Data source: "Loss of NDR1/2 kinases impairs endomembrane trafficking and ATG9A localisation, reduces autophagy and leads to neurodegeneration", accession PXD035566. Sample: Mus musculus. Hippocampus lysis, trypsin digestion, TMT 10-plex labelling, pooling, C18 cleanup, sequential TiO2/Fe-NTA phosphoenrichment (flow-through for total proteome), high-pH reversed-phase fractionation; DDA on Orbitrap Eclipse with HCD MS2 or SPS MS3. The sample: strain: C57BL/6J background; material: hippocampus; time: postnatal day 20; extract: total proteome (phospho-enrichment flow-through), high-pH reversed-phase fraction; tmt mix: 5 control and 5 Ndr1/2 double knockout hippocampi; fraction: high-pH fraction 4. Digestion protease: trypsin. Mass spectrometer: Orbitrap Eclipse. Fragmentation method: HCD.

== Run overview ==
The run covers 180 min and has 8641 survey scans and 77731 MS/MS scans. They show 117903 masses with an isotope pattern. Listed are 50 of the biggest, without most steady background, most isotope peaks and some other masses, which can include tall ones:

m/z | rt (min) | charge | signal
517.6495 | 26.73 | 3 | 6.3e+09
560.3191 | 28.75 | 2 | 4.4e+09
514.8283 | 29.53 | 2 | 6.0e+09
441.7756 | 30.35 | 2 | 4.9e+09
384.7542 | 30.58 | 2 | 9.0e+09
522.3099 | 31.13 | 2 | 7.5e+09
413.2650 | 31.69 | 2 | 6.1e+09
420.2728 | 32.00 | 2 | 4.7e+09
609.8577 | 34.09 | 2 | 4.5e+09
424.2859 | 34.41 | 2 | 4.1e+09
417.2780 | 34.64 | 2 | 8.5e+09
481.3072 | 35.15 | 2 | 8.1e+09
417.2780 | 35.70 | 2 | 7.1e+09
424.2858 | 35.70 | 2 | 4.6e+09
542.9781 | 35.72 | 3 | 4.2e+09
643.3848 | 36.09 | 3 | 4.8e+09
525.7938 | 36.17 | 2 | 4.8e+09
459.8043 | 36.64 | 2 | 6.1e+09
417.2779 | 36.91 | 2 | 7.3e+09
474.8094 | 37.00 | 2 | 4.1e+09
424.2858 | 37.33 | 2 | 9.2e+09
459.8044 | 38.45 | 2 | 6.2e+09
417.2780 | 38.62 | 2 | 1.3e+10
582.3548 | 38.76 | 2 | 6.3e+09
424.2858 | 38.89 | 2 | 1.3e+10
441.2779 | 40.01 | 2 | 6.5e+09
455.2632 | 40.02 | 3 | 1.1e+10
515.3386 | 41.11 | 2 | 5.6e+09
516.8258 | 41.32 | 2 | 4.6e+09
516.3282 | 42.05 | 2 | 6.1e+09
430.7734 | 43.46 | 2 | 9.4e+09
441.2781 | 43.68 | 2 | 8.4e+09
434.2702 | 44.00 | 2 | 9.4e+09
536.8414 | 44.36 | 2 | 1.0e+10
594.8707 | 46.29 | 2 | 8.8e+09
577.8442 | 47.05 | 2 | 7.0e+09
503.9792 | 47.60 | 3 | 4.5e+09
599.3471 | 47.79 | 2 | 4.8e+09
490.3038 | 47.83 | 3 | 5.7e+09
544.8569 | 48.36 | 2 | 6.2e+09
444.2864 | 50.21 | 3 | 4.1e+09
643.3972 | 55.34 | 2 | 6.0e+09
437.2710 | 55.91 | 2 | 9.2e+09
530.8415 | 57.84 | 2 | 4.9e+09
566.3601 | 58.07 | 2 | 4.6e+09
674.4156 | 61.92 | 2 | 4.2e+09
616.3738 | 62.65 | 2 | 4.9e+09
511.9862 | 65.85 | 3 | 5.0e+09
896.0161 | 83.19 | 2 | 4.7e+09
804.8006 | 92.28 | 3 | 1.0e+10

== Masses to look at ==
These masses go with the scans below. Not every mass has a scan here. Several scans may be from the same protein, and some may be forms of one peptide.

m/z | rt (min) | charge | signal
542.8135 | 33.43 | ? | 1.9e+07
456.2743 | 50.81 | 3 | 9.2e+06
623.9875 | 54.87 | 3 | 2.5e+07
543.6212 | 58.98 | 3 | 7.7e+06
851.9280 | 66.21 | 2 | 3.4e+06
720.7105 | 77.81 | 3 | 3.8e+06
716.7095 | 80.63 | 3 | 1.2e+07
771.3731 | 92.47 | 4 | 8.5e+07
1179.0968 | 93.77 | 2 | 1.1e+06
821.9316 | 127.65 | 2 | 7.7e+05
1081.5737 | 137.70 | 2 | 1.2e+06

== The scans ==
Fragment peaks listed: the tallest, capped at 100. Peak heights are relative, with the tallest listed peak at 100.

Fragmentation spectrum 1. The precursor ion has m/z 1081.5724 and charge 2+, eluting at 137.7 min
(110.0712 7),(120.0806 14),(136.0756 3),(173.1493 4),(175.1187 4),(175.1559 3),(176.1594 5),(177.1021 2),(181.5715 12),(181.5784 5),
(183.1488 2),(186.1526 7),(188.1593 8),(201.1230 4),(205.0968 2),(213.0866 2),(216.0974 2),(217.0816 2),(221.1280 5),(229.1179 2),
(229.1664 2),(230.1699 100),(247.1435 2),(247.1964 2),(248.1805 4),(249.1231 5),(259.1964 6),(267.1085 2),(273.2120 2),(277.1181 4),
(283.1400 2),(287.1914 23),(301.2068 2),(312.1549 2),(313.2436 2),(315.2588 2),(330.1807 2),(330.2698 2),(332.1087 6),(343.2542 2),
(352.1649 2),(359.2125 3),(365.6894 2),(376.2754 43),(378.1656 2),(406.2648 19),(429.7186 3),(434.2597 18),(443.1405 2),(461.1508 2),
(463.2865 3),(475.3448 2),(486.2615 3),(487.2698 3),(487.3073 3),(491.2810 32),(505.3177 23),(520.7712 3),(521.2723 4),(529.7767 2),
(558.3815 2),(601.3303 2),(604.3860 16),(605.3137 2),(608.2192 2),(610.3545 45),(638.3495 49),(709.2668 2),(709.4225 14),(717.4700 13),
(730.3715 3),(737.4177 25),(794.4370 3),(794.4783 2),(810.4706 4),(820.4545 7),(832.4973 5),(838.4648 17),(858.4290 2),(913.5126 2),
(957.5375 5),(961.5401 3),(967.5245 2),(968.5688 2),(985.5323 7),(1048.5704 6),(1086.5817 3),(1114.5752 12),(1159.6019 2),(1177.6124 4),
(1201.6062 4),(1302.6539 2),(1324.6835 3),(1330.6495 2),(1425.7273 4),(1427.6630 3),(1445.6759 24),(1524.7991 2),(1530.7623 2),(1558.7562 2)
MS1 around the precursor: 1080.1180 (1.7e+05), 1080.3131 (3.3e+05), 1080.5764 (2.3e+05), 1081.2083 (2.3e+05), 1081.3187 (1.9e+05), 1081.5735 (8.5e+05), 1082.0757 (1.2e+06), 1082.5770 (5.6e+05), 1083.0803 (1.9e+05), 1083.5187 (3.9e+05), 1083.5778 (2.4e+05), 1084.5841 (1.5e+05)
Annotation: 376.2754 y1+ +K[TMT6plex], 505.3177 y2+ +E, 604.3860 y3+ +V, 717.4700 y4+ +I, 832.4973 y5+ +D, 961.5401 y6+ +E, 1048.5704 y7+ +S, 1177.6124 y8+ +E, 1324.6835 y9+ +F, 1425.7273 y10+ +T, 1524.7991 y11+ +V, 287.1914 b1+ +[TMT6plex]-G, 434.2597 b2+ +F, 491.2810 b3+ +G, 638.3495 b4+ +F, 737.4177 b5+ +V, 838.4648 b6+ +T, 985.5323 b7+ +F, 1114.5752 b8+ +E, 1201.6062 b9+ +S, 1330.6495 b10+ +E, 1445.6759 b11+ +D, 1558.7562 b12+ +I, 487.3073 y2-H2O+, 1159.6019 y8-H2O+, 820.4545 b6-H2O+, 967.5245 b7-H2O+, 1427.6630 b11-H2O+, 259.1964 a1+, 406.2648 a2+, 463.2865 a3+, 610.3545 a4+, 709.4225 a5+, 810.4706 a6+, 957.5375 a7+, 1086.5817 a8+, 1302.6539 a10+, 1530.7623 a12+, 177.1021 int(FG-CO), 201.1230 int(VT), 205.0968 int(FG), 217.0816 int(ES), 221.1280 int(TF-CO), 229.1179 int(DI), 247.1435 int(FV), 249.1231 int(TF), 277.1181 int(FE), 332.1087 int(SED), 352.1649 int(FGF), 378.1656 int(TFE), 461.1508 int(ESED), 120.0806 Imm-F, 230.1699 whole tag
Best candidate: [TMT6plex]-GFGFVTFESEDIVEK[TMT6plex]
Confidence in the match: 99%
Alternative assignments: none found
Source protein: RNA-binding protein Musashi homolog 1 (Msi1, Q61474)

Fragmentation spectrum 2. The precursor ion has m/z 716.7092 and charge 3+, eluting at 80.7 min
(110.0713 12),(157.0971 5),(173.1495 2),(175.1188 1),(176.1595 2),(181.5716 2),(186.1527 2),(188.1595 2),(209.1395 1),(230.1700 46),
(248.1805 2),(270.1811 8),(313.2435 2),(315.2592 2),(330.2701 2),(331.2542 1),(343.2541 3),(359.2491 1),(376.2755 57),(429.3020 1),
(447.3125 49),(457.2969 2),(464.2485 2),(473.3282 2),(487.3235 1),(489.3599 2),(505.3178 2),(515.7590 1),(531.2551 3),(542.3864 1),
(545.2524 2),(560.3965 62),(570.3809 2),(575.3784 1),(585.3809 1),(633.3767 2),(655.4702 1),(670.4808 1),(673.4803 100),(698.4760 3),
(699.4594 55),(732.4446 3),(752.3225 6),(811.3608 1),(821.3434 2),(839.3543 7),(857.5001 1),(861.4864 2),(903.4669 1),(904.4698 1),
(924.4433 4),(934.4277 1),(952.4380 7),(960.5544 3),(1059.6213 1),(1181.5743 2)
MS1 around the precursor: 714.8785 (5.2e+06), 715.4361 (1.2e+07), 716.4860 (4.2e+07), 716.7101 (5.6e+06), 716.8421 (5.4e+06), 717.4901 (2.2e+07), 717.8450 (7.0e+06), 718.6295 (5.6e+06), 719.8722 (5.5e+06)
Annotation: 376.2755 y1+ +K[TMT6plex], 505.3178 y2+ +E, 633.3767 y3+ +Q, 732.4446 y4+ +V, 861.4864 y5+ +E, 960.5544 y6+ +V, 1059.6213 y7+ +V, 752.3225 b4+, 839.3543 b5+ +S, 952.4380 b6+ +I, 545.2524 b7++ +H, 359.2491 y1-NH3+, 821.3434 b5-H2O+, 934.4277 b6-H2O+, 811.3608 a5+, 924.4433 a6+, 110.0713 Imm-H, 230.1700 whole tag
Best candidate: [TMT6plex]-GC[Carbamidomethyl]W[Trp->Kynurenin]DSIHVVEVQEK[TMT6plex]
Confidence in the match: 85%
Alternative assignments: none of these (15%)
Source protein: F-actin-capping protein subunit beta (Capzb, P47757)

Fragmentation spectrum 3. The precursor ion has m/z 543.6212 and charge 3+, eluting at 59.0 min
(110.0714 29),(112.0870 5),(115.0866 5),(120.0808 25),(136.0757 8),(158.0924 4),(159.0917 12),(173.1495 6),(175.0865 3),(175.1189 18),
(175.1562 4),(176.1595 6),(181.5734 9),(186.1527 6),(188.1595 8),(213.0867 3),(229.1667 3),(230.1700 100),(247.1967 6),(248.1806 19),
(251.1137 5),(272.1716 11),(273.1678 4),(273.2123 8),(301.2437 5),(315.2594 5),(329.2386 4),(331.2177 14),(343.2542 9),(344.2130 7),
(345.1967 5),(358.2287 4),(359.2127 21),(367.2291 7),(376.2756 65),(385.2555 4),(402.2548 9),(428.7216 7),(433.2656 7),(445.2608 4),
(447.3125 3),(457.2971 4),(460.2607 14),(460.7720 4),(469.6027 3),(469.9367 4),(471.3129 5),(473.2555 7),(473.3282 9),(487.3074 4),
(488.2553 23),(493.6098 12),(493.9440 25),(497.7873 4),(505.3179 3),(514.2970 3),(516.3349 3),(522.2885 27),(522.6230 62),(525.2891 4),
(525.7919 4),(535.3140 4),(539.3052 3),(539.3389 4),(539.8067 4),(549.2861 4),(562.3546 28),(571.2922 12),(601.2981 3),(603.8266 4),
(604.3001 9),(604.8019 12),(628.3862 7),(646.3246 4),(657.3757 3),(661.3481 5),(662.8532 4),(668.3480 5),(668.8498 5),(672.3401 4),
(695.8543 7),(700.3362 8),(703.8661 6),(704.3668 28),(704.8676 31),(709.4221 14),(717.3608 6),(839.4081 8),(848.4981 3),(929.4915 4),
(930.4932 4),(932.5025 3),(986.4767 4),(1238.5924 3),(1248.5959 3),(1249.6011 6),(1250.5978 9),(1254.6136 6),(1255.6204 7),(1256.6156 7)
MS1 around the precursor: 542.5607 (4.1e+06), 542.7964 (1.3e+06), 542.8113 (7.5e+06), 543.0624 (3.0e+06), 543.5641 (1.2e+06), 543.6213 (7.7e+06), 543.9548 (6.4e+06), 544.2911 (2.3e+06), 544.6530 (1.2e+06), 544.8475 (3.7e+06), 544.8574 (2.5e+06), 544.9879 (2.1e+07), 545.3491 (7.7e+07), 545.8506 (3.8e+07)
Annotation: 376.2756 y1+ +K[TMT6plex], 562.3546 y2+ +W, 709.4221 y3+ +F, 433.2656 y4++ +R, 497.7873 y5++ +E, 359.2127 b1+ +[TMT6plex]-E, 488.2553 b2+ +E, 273.1678 y2-NH3++, 848.4981 y4-NH3+, 571.2922 b3-CH4SO+, 700.3362 b4-CH4SO+, 331.2177 a1+, 460.2607 a2+, 522.2885 prec-CH4SO+++, 112.0870 Imm-R-NH3, 120.0808 Imm-F, 159.0917 Imm-W, 230.1700 whole tag
Best candidate: [TMT6plex]-EEM[Oxidation]ERFWK[TMT6plex]
Confidence in the match: 99%
Alternative assignments: none found
Source protein: Succinate dehydrogenase cytochrome b560 subunit, mitochondrial (Sdhc, Q9CZB0)

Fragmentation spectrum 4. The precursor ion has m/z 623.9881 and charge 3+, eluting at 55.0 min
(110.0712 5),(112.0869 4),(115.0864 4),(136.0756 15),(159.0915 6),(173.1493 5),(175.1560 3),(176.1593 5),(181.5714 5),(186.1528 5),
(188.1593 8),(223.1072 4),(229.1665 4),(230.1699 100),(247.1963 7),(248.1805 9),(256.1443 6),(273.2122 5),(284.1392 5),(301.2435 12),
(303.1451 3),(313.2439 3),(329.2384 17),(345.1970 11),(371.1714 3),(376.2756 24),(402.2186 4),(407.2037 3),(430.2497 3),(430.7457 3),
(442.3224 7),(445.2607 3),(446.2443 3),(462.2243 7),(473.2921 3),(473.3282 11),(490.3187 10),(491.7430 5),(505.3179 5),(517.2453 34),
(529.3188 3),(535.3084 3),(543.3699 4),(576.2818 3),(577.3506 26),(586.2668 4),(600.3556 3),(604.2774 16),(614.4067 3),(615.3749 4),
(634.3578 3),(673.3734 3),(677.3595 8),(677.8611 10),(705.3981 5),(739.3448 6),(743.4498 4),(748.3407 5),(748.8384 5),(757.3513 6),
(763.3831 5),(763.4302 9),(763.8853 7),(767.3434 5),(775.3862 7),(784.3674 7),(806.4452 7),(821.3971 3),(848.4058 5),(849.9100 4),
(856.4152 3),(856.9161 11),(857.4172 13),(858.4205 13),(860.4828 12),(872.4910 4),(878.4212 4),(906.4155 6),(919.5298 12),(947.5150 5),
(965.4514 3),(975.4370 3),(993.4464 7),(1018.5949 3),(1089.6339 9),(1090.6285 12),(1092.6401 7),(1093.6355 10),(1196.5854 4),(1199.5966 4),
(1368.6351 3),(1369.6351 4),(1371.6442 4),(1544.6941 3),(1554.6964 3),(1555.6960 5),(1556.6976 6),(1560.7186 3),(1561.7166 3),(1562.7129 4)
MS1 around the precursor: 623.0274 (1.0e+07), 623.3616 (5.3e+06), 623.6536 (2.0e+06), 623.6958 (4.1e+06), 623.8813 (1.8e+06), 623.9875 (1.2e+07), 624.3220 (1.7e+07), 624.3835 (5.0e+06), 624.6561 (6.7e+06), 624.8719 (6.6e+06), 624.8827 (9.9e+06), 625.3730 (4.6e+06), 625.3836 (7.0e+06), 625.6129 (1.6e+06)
Annotation: 376.2756 y1+ +K[TMT6plex], 490.3187 y2+ +N, 577.3506 y3+ +S, 763.4302 y4+ +W, 860.4828 y5+ +P, 430.7457 y5++, 947.5150 y6+ +S, 677.3595 y9++ +SYR, 763.3831 y11++ +GD, 345.1970 b1+ +[TMT6plex]-D, 402.2186 b2+ +G, 517.2453 b3+ +D, 604.2774 b4+ +S, 767.3434 b5+ +Y, 462.2243 b6++ +R, 473.2921 y2-NH3+, 586.2668 b4-H2O+, 906.4155 b6-NH3+, 993.4464 b7-NH3+, 576.2818 a4+, 739.3448 a5+, 371.1714 int(SPW), 407.2037 int(SYR), 112.0869 Imm-R-NH3, 136.0756 Imm-Y, 159.0915 Imm-W, 230.1699 whole tag, 677.8611 y9++ iso1, 763.8853 y11++ iso1
Best candidate: [TMT6plex]-DGDSYRSPWSNK[TMT6plex]
Confidence in the match: 99%
Alternative assignments: none found
Source protein: F-actin-capping protein subunit beta (Capzb, P47757)

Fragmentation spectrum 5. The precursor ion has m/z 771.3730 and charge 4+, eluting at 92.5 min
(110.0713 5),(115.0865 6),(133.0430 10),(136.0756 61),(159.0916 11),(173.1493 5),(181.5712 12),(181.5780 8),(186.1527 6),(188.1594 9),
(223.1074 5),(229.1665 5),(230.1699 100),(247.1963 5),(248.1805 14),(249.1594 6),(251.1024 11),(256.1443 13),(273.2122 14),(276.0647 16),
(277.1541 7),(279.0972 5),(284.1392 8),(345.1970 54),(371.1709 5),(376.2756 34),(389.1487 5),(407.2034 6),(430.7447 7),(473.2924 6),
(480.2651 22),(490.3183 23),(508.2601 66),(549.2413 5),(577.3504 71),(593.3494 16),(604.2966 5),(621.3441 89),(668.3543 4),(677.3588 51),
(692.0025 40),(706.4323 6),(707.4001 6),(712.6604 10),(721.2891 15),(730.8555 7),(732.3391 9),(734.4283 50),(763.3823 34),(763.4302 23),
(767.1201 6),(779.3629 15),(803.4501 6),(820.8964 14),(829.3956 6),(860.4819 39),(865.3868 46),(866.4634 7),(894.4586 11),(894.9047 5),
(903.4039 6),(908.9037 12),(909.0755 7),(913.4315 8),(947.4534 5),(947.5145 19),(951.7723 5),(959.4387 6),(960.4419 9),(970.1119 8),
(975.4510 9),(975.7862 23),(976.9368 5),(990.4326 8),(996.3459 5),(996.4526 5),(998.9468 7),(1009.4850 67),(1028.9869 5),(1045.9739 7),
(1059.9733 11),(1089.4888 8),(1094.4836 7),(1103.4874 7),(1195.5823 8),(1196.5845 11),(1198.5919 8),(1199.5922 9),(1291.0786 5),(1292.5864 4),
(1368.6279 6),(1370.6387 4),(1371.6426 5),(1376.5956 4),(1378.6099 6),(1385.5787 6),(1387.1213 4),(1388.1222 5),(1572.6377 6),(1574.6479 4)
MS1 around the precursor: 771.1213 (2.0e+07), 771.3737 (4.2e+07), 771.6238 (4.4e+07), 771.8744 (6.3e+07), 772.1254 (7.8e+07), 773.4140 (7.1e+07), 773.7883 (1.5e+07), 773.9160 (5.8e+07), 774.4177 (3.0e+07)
Relative to scan 4, the neutral mass is about 1212.52 Da heavier. Shared peaks include scan 4's y2+, y3+, y4+, y5+, y5++, y6+, y9++ and y11++.
Annotation: 376.2756 y1+ +K[TMT6plex], 490.3183 y2+ +N, 577.3504 y3+ +S, 763.4302 y4+ +W, 860.4819 y5+ +P, 430.7447 y5++, 947.5145 y6+ +S, 677.3588 y9++ +SYR, 763.3823 y11++ +GD, 820.8964 y12++ +D, 692.0025 y15+++ +YNR, 913.4315 y20+++, 345.1970 b1+ +[TMT6plex]-D, 508.2601 b2+ +Y, 621.3441 b3+ +L, 734.4283 b4+ +L, 894.4586 b5+ +C[Carbamidomethyl], 1009.4850 b6+ +D, 779.3629 b10++, 865.3868 b12++ +GD, 908.9037 b13++ +S, 990.4326 b14++ +Y, 712.6604 b15+++ +R, 473.2924 y2-NH3+, 668.3543 y9-H2O++, 947.4534 y14-NH3++, 1028.9869 y15-NH3++, 1059.9733 b15-NH3++, 1103.4874 b16-NH3++, 480.2651 a2+, 593.3494 a3+, 706.4323 a4+, 866.4634 a5+, 767.1201 prec-NH3++++, 223.1074 int(SY-CO), 249.1594 int(YL-CO), 251.1024 int(SY), 256.1443 int(PW-CO), 276.0647 int(C[Carbamidomethyl]D), 277.1541 int(YL), 279.0972 int(DY), 284.1392 int(PW), 371.1709 int(SPW), 389.1487 int(LC[Carbamidomethyl]D), 407.2034 int(SYR), 549.2413 int(DYNR), 133.0430 Imm-C(cam), 136.0756 Imm-Y, 159.0916 Imm-W, 230.1699 whole tag
Best candidate: [TMT6plex]-DYLLC[Carbamidomethyl]DYNRDGDSYRSPWSNK[TMT6plex]
Confidence in the match: 99%
Alternative assignments: none found
Source protein: F-actin-capping protein subunit beta (Capzb, P47757)

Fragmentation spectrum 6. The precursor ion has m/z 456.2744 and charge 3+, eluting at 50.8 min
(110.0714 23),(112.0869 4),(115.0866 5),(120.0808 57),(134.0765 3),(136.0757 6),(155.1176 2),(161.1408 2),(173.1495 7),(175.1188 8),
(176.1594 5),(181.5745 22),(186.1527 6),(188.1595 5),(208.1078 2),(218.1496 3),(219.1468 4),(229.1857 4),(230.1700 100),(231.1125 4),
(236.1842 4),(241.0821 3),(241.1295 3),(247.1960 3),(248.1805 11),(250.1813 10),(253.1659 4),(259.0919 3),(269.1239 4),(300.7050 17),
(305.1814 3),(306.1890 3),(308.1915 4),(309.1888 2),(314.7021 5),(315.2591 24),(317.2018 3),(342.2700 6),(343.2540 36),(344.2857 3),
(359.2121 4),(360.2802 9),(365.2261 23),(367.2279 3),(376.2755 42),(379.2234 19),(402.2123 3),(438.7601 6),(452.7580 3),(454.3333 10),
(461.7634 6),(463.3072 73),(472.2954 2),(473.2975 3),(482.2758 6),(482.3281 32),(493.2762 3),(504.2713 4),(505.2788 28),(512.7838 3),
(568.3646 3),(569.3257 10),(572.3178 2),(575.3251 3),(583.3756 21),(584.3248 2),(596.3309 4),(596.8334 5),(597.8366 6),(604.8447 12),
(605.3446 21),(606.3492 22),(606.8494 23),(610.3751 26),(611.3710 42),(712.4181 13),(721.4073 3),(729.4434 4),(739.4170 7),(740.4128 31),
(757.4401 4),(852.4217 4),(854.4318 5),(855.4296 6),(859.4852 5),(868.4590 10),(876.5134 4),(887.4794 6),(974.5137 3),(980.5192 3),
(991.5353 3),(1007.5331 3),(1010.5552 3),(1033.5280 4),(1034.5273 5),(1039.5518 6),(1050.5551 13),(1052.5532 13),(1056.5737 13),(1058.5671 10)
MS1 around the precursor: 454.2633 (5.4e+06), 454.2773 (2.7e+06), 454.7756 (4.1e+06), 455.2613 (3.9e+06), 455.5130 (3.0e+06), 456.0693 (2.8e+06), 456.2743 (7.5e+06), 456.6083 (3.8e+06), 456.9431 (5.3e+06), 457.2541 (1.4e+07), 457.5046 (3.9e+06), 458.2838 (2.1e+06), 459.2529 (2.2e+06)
Annotation: 376.2755 y1+ +K[TMT6plex], 463.3072 y2+ +S, 610.3751 y3+ +F, 739.4170 y4+ +E, 868.4590 y5+ +E, 512.7838 y6++ +R, 343.2540 b1+ +[TMT6plex]-L, 250.1813 b2++ +R, 314.7021 b3++ +E, 757.4401 b4+ +E, 379.2234 b4++, 452.7580 b5++ +F, 991.5353 b6+ +S, 721.4073 y4-H2O+, 1007.5331 y6-NH3+, 504.2713 y6-NH3++, 482.3281 b2-NH3+, 611.3710 b3-NH3+, 306.1890 b3-NH3++, 740.4128 b4-NH3+, 887.4794 b5-NH3+, 974.5137 b6-NH3+, 315.2591 a1+, 729.4434 a4+, 241.0821 int(EE-H2O), 259.0919 int(EE), 112.0869 Imm-R-NH3, 120.0808 Imm-F, 230.1700 whole tag
Best candidate: [TMT6plex]-LREEFSK[TMT6plex]
Confidence in the match: 99%
Alternative assignments: none found
Source protein: Protein MON2 homolog (Mon2, Q80TL7)

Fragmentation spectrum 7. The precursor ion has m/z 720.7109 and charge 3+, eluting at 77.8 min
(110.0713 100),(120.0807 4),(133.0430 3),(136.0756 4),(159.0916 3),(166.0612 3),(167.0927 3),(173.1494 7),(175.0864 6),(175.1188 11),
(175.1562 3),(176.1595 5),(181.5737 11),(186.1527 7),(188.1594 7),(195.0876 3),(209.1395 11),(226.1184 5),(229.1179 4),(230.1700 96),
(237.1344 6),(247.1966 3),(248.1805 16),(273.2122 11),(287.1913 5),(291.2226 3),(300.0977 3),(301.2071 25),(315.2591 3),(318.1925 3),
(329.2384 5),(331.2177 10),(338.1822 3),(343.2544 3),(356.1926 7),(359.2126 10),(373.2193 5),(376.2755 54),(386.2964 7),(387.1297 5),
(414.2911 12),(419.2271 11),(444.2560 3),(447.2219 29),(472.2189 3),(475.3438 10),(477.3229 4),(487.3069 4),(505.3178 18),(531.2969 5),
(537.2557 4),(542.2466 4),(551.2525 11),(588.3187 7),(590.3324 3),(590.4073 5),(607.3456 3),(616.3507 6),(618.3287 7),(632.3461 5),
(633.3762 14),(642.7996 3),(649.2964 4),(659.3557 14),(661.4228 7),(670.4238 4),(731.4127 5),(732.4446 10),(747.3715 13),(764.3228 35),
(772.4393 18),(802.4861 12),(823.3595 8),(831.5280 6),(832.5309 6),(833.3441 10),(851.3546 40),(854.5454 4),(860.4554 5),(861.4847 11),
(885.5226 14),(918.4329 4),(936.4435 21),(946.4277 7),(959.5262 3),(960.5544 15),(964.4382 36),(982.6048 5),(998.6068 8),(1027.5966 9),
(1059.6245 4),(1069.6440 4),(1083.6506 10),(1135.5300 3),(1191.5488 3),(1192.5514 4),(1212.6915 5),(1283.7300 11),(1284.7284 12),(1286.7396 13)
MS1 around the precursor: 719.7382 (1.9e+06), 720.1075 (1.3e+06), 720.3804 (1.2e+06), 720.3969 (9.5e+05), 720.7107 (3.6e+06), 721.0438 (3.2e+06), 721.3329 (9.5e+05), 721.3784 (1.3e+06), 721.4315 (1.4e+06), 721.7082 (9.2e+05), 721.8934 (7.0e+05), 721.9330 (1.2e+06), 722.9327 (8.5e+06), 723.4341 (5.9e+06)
Compared with scan 2, the neutral mass is about 12.01 Da heavier. Shared peaks include that scan's y1+, y2+, y3+, y4+, y5+, y6+ and y7+. Moved by the same mass, divided by the ion's charge: that scan's b4+ to 764.3228, b5+ to 851.3546, b6+ to 964.4382, b7++ to 551.2525.
Annotation: 376.2755 y1+ +K[TMT6plex], 505.3178 y2+ +E, 633.3762 y3+ +Q, 732.4446 y4+ +V, 861.4847 y5+ +E, 960.5544 y6+ +V, 1059.6245 y7+ +V, 287.1913 b1+ +[TMT6plex]-G, 447.2219 b2+ +C[Carbamidomethyl], 649.2964 b3+ +W[Oxidation], 764.3228 b4+ +D, 851.3546 b5+ +S, 964.4382 b6+ +I, 551.2525 b7++ +H, 487.3069 y2-H2O+, 616.3507 y3-NH3+, 590.3324 y8-NH3++, 833.3441 b5-H2O+, 946.4277 b6-H2O+, 542.2466 b7-H2O++, 419.2271 a2+, 823.3595 a5+, 936.4435 a6+, 209.1395 int(HV-CO), 229.1179 int(VE), 237.1344 int(HV), 338.1822 int(SIH), 110.0713 Imm-H, 133.0430 Imm-C(cam), 159.0916 Imm-W, 230.1700 whole tag
Best candidate: [TMT6plex]-GC[Carbamidomethyl]W[Oxidation]DSIHVVEVQEK[TMT6plex]
Confidence in the match: 90%
Alternative assignments: none found
Source protein: F-actin-capping protein subunit beta (Capzb, P47757)

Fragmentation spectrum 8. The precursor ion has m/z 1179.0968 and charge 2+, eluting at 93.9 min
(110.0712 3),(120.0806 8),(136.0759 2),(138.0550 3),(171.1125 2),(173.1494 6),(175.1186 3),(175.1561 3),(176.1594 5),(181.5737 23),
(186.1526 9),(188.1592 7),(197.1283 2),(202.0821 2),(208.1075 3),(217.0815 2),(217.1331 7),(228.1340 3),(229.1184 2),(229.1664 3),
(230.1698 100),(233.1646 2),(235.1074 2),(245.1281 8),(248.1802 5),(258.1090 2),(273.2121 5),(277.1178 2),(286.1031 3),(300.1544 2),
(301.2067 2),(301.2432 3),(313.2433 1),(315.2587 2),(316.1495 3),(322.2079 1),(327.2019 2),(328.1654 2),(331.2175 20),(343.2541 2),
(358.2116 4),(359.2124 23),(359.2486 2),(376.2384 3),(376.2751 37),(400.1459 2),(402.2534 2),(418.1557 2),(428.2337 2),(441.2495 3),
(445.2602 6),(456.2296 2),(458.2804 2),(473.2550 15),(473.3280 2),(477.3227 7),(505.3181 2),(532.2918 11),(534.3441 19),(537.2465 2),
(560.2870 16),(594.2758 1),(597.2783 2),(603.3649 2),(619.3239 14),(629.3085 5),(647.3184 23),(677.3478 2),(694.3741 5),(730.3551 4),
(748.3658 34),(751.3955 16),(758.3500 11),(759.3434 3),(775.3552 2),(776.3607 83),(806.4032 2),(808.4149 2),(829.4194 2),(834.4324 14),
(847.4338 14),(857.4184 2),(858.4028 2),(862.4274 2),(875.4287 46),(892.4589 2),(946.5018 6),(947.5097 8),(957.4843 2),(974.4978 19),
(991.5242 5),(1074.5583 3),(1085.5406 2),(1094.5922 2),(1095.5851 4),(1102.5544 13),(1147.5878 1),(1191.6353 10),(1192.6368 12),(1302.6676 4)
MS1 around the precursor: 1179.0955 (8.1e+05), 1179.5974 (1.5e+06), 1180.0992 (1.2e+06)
Annotation: 376.2751 y1+ +K[TMT6plex], 477.3227 y2+ +T, 534.3441 y3+ +G, 694.3741 y4+ +C[Carbamidomethyl], 751.3955 y5+ +G, 359.2124 b1+ +[TMT6plex]-E, 473.2550 b2+ +N, 560.2870 b3+ +S, 647.3184 b4+ +S, 776.3607 b5+ +E, 875.4287 b6+ +V, 974.4978 b7+ +V, 1102.5544 b8+ +Q, 359.2486 y1-NH3+, 677.3478 y4-NH3+, 834.4324 y6-CH4SO+, 1094.5922 y8-CH4SO+, 1191.6353 y9-CH4SO+, 847.4338 y13-NH3++, 456.2296 b2-NH3+, 629.3085 b4-H2O+, 758.3500 b5-H2O+, 857.4184 b6-H2O+, 858.4028 b6-NH3+, 331.2175 a1+, 445.2602 a2+, 532.2918 a3+, 619.3239 a4+, 748.3658 a5+, 946.5018 a7+, 1074.5583 a8+, 202.0821 int(NS), 217.0815 int(SE), 217.1331 int(PF-CO), 228.1340 int(VQ), 229.1184 int(EV), 245.1281 int(PF), 316.1495 int(SEV), 327.2019 int(VVQ), 358.2116 int(PFL), 418.1557 int(NSSE), 120.0806 Imm-F, 230.1698 whole tag, 1192.6368 y9-CH4SO+ iso1
Best candidate: [TMT6plex]-ENSSEVVQPFLM[Oxidation]GC[Carbamidomethyl]GTK[TMT6plex]
Confidence in the match: 99%
Alternative assignments: none found
Source protein: Protein MON2 homolog (Mon2, Q80TL7)

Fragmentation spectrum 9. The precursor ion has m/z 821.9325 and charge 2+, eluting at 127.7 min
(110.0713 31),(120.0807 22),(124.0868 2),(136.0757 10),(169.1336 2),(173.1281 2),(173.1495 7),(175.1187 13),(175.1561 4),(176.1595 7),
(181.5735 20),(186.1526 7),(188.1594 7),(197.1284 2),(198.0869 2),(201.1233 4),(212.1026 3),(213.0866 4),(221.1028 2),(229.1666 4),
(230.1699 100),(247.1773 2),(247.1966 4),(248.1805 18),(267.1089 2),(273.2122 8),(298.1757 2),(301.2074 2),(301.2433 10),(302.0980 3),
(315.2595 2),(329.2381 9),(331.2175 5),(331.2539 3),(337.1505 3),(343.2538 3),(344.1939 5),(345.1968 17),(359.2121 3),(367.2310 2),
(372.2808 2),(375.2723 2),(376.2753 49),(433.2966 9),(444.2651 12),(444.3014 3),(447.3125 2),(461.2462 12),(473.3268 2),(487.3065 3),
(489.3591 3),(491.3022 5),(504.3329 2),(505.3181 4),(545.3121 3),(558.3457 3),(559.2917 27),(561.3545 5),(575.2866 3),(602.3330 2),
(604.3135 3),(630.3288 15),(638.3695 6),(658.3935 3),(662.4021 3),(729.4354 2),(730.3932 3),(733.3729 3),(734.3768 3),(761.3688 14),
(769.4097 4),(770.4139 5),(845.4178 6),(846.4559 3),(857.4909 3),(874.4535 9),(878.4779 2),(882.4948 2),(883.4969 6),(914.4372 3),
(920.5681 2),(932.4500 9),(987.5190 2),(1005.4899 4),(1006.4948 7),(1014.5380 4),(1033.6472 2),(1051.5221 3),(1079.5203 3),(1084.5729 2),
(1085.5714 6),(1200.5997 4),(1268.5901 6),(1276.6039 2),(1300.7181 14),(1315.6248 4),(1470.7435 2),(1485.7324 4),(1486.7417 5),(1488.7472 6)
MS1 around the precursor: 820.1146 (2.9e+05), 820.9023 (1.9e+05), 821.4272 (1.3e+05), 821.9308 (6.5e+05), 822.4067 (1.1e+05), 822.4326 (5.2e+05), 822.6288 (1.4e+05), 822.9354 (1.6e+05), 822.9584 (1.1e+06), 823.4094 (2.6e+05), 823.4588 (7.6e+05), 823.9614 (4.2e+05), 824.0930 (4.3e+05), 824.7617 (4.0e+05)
Annotation: 376.2753 y1+ +K[TMT6plex], 491.3022 y2+ +D, 638.3695 y3+ +F, 769.4097 y4+ +M, 882.4948 y5+ +L, 1084.5729 y7+ +AM, 329.2381 b1+ +[TMT6plex]-V, 444.2651 b2+ +D, 559.2917 b3+ +D, 630.3288 b4+ +A, 761.3688 b5+ +M, 874.4535 b6+ +L, 1005.4899 b7+ +M, 301.2433 a1+, 602.3330 a4+, 733.3729 a5+, 846.4559 a6+, 302.0980 int(DDA), 120.0807 Imm-F, 230.1699 whole tag
Best candidate: [TMT6plex]-VDDAMLMFDK[TMT6plex]
Confidence in the match: 99%
Alternative assignments: none found
Source protein: RNA-binding protein Musashi homolog 1 (Msi1, Q61474)

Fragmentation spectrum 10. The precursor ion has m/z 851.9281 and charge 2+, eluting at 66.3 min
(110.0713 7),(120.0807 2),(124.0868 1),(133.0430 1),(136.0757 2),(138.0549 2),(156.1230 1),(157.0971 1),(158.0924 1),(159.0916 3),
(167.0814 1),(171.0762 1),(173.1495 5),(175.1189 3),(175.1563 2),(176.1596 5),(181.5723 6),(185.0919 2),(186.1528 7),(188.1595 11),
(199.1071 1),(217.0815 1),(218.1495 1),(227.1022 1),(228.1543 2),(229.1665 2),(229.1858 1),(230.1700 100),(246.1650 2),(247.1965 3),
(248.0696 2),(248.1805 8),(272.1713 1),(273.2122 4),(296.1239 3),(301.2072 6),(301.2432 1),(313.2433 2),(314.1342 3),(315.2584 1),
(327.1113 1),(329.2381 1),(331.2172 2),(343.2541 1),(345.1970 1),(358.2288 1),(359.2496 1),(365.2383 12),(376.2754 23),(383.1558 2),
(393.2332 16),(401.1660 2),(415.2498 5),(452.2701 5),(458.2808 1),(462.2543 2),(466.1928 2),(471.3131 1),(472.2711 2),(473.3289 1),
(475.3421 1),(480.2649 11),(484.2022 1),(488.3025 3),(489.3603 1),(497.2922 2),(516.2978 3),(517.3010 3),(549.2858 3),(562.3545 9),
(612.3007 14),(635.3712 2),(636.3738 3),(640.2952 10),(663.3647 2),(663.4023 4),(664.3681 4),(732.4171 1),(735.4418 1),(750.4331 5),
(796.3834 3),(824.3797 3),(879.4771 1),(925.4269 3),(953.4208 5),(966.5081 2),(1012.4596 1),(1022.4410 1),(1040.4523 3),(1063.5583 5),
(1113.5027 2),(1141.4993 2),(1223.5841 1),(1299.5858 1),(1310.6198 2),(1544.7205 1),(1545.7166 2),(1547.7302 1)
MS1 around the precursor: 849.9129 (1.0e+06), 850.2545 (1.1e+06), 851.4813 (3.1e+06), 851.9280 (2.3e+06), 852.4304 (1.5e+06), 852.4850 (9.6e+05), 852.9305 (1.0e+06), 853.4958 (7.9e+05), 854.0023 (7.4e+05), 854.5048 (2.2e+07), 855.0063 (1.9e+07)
Annotation: 376.2754 y1+ +K[TMT6plex], 562.3545 y2+ +W, 663.4023 y3+ +T, 750.4331 y4+ +S, 879.4771 y5+ +E, 966.5081 y6+ +S, 1063.5583 y7+ +P, 1223.5841 y8+ +C[Carbamidomethyl], 612.3007 y8++, 1310.6198 y9+ +S, 393.2332 b1+ +[TMT6plex]-Y, 480.2649 b2+ +S, 640.2952 b3+ +C[Carbamidomethyl], 824.3797 b5+ +PS, 953.4208 b6+ +E, 1040.4523 b7+ +S, 1141.4993 b8+ +T, 359.2496 y1-NH3+, 732.4171 y4-H2O+, 462.2543 b2-H2O+, 1022.4410 b7-H2O+, 365.2383 a1+, 452.2701 a2+, 796.3834 a5+, 925.4269 a6+, 1012.4596 a7+, 1113.5027 a8+, 296.1239 int(PSE-H2O), 314.1342 int(PSE), 401.1660 int(PSES), 133.0430 Imm-C(cam), 136.0757 Imm-Y, 159.0916 Imm-W, 230.1700 whole tag
Best candidate: [TMT6plex]-YSC[Carbamidomethyl]PSESTWK[TMT6plex]
Confidence in the match: 99%
Alternative assignments: none found
Source protein: Protein MON2 homolog (Mon2, Q80TL7)

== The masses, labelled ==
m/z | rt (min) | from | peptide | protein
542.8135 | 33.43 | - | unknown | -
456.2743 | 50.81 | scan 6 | [TMT6plex]-LREEFSK[TMT6plex] | Mon2
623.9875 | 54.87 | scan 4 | [TMT6plex]-DGDSYRSPWSNK[TMT6plex] | Capzb
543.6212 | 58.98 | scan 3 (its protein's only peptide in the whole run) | [TMT6plex]-EEM[Oxidation]ERFWK[TMT6plex] | Sdhc (rests on one peptide)
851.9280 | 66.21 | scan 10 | [TMT6plex]-YSC[Carbamidomethyl]PSESTWK[TMT6plex] | Mon2
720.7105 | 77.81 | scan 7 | [TMT6plex]-GC[Carbamidomethyl]W[Oxidation]DSIHVVEVQEK[TMT6plex] | Capzb
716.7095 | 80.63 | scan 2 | [TMT6plex]-GC[Carbamidomethyl]W[Trp->Kynurenin]DSIHVVEVQEK[TMT6plex] | Capzb
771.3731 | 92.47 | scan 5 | [TMT6plex]-DYLLC[Carbamidomethyl]DYNRDGDSYRSPWSNK[TMT6plex] | Capzb
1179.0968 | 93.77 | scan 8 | [TMT6plex]-ENSSEVVQPFLM[Oxidation]GC[Carbamidomethyl]GTK[TMT6plex] | Mon2
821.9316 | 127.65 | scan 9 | [TMT6plex]-VDDAMLMFDK[TMT6plex] | Msi1
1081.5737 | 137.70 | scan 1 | [TMT6plex]-GFGFVTFESEDIVEK[TMT6plex] | Msi1

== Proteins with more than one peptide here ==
- Scans 1 and 9: 2 peptides of RNA-binding protein Musashi homolog 1 (Msi1, Q61474). These scans cover residues 135-144 and 151-165 of its 362 residues.
- Scans 2, 4, 5 and 7: 3 peptides of F-actin-capping protein subunit beta (Capzb, P47757). These scans cover residues 58-78 and 146-159 of its 277 residues.
- Scans 6, 8 and 10: 3 peptides of Protein MON2 homolog (Mon2, Q80TL7). These scans cover residues 62-78, 1449-1458 and 1572-1578 of its 1715 residues.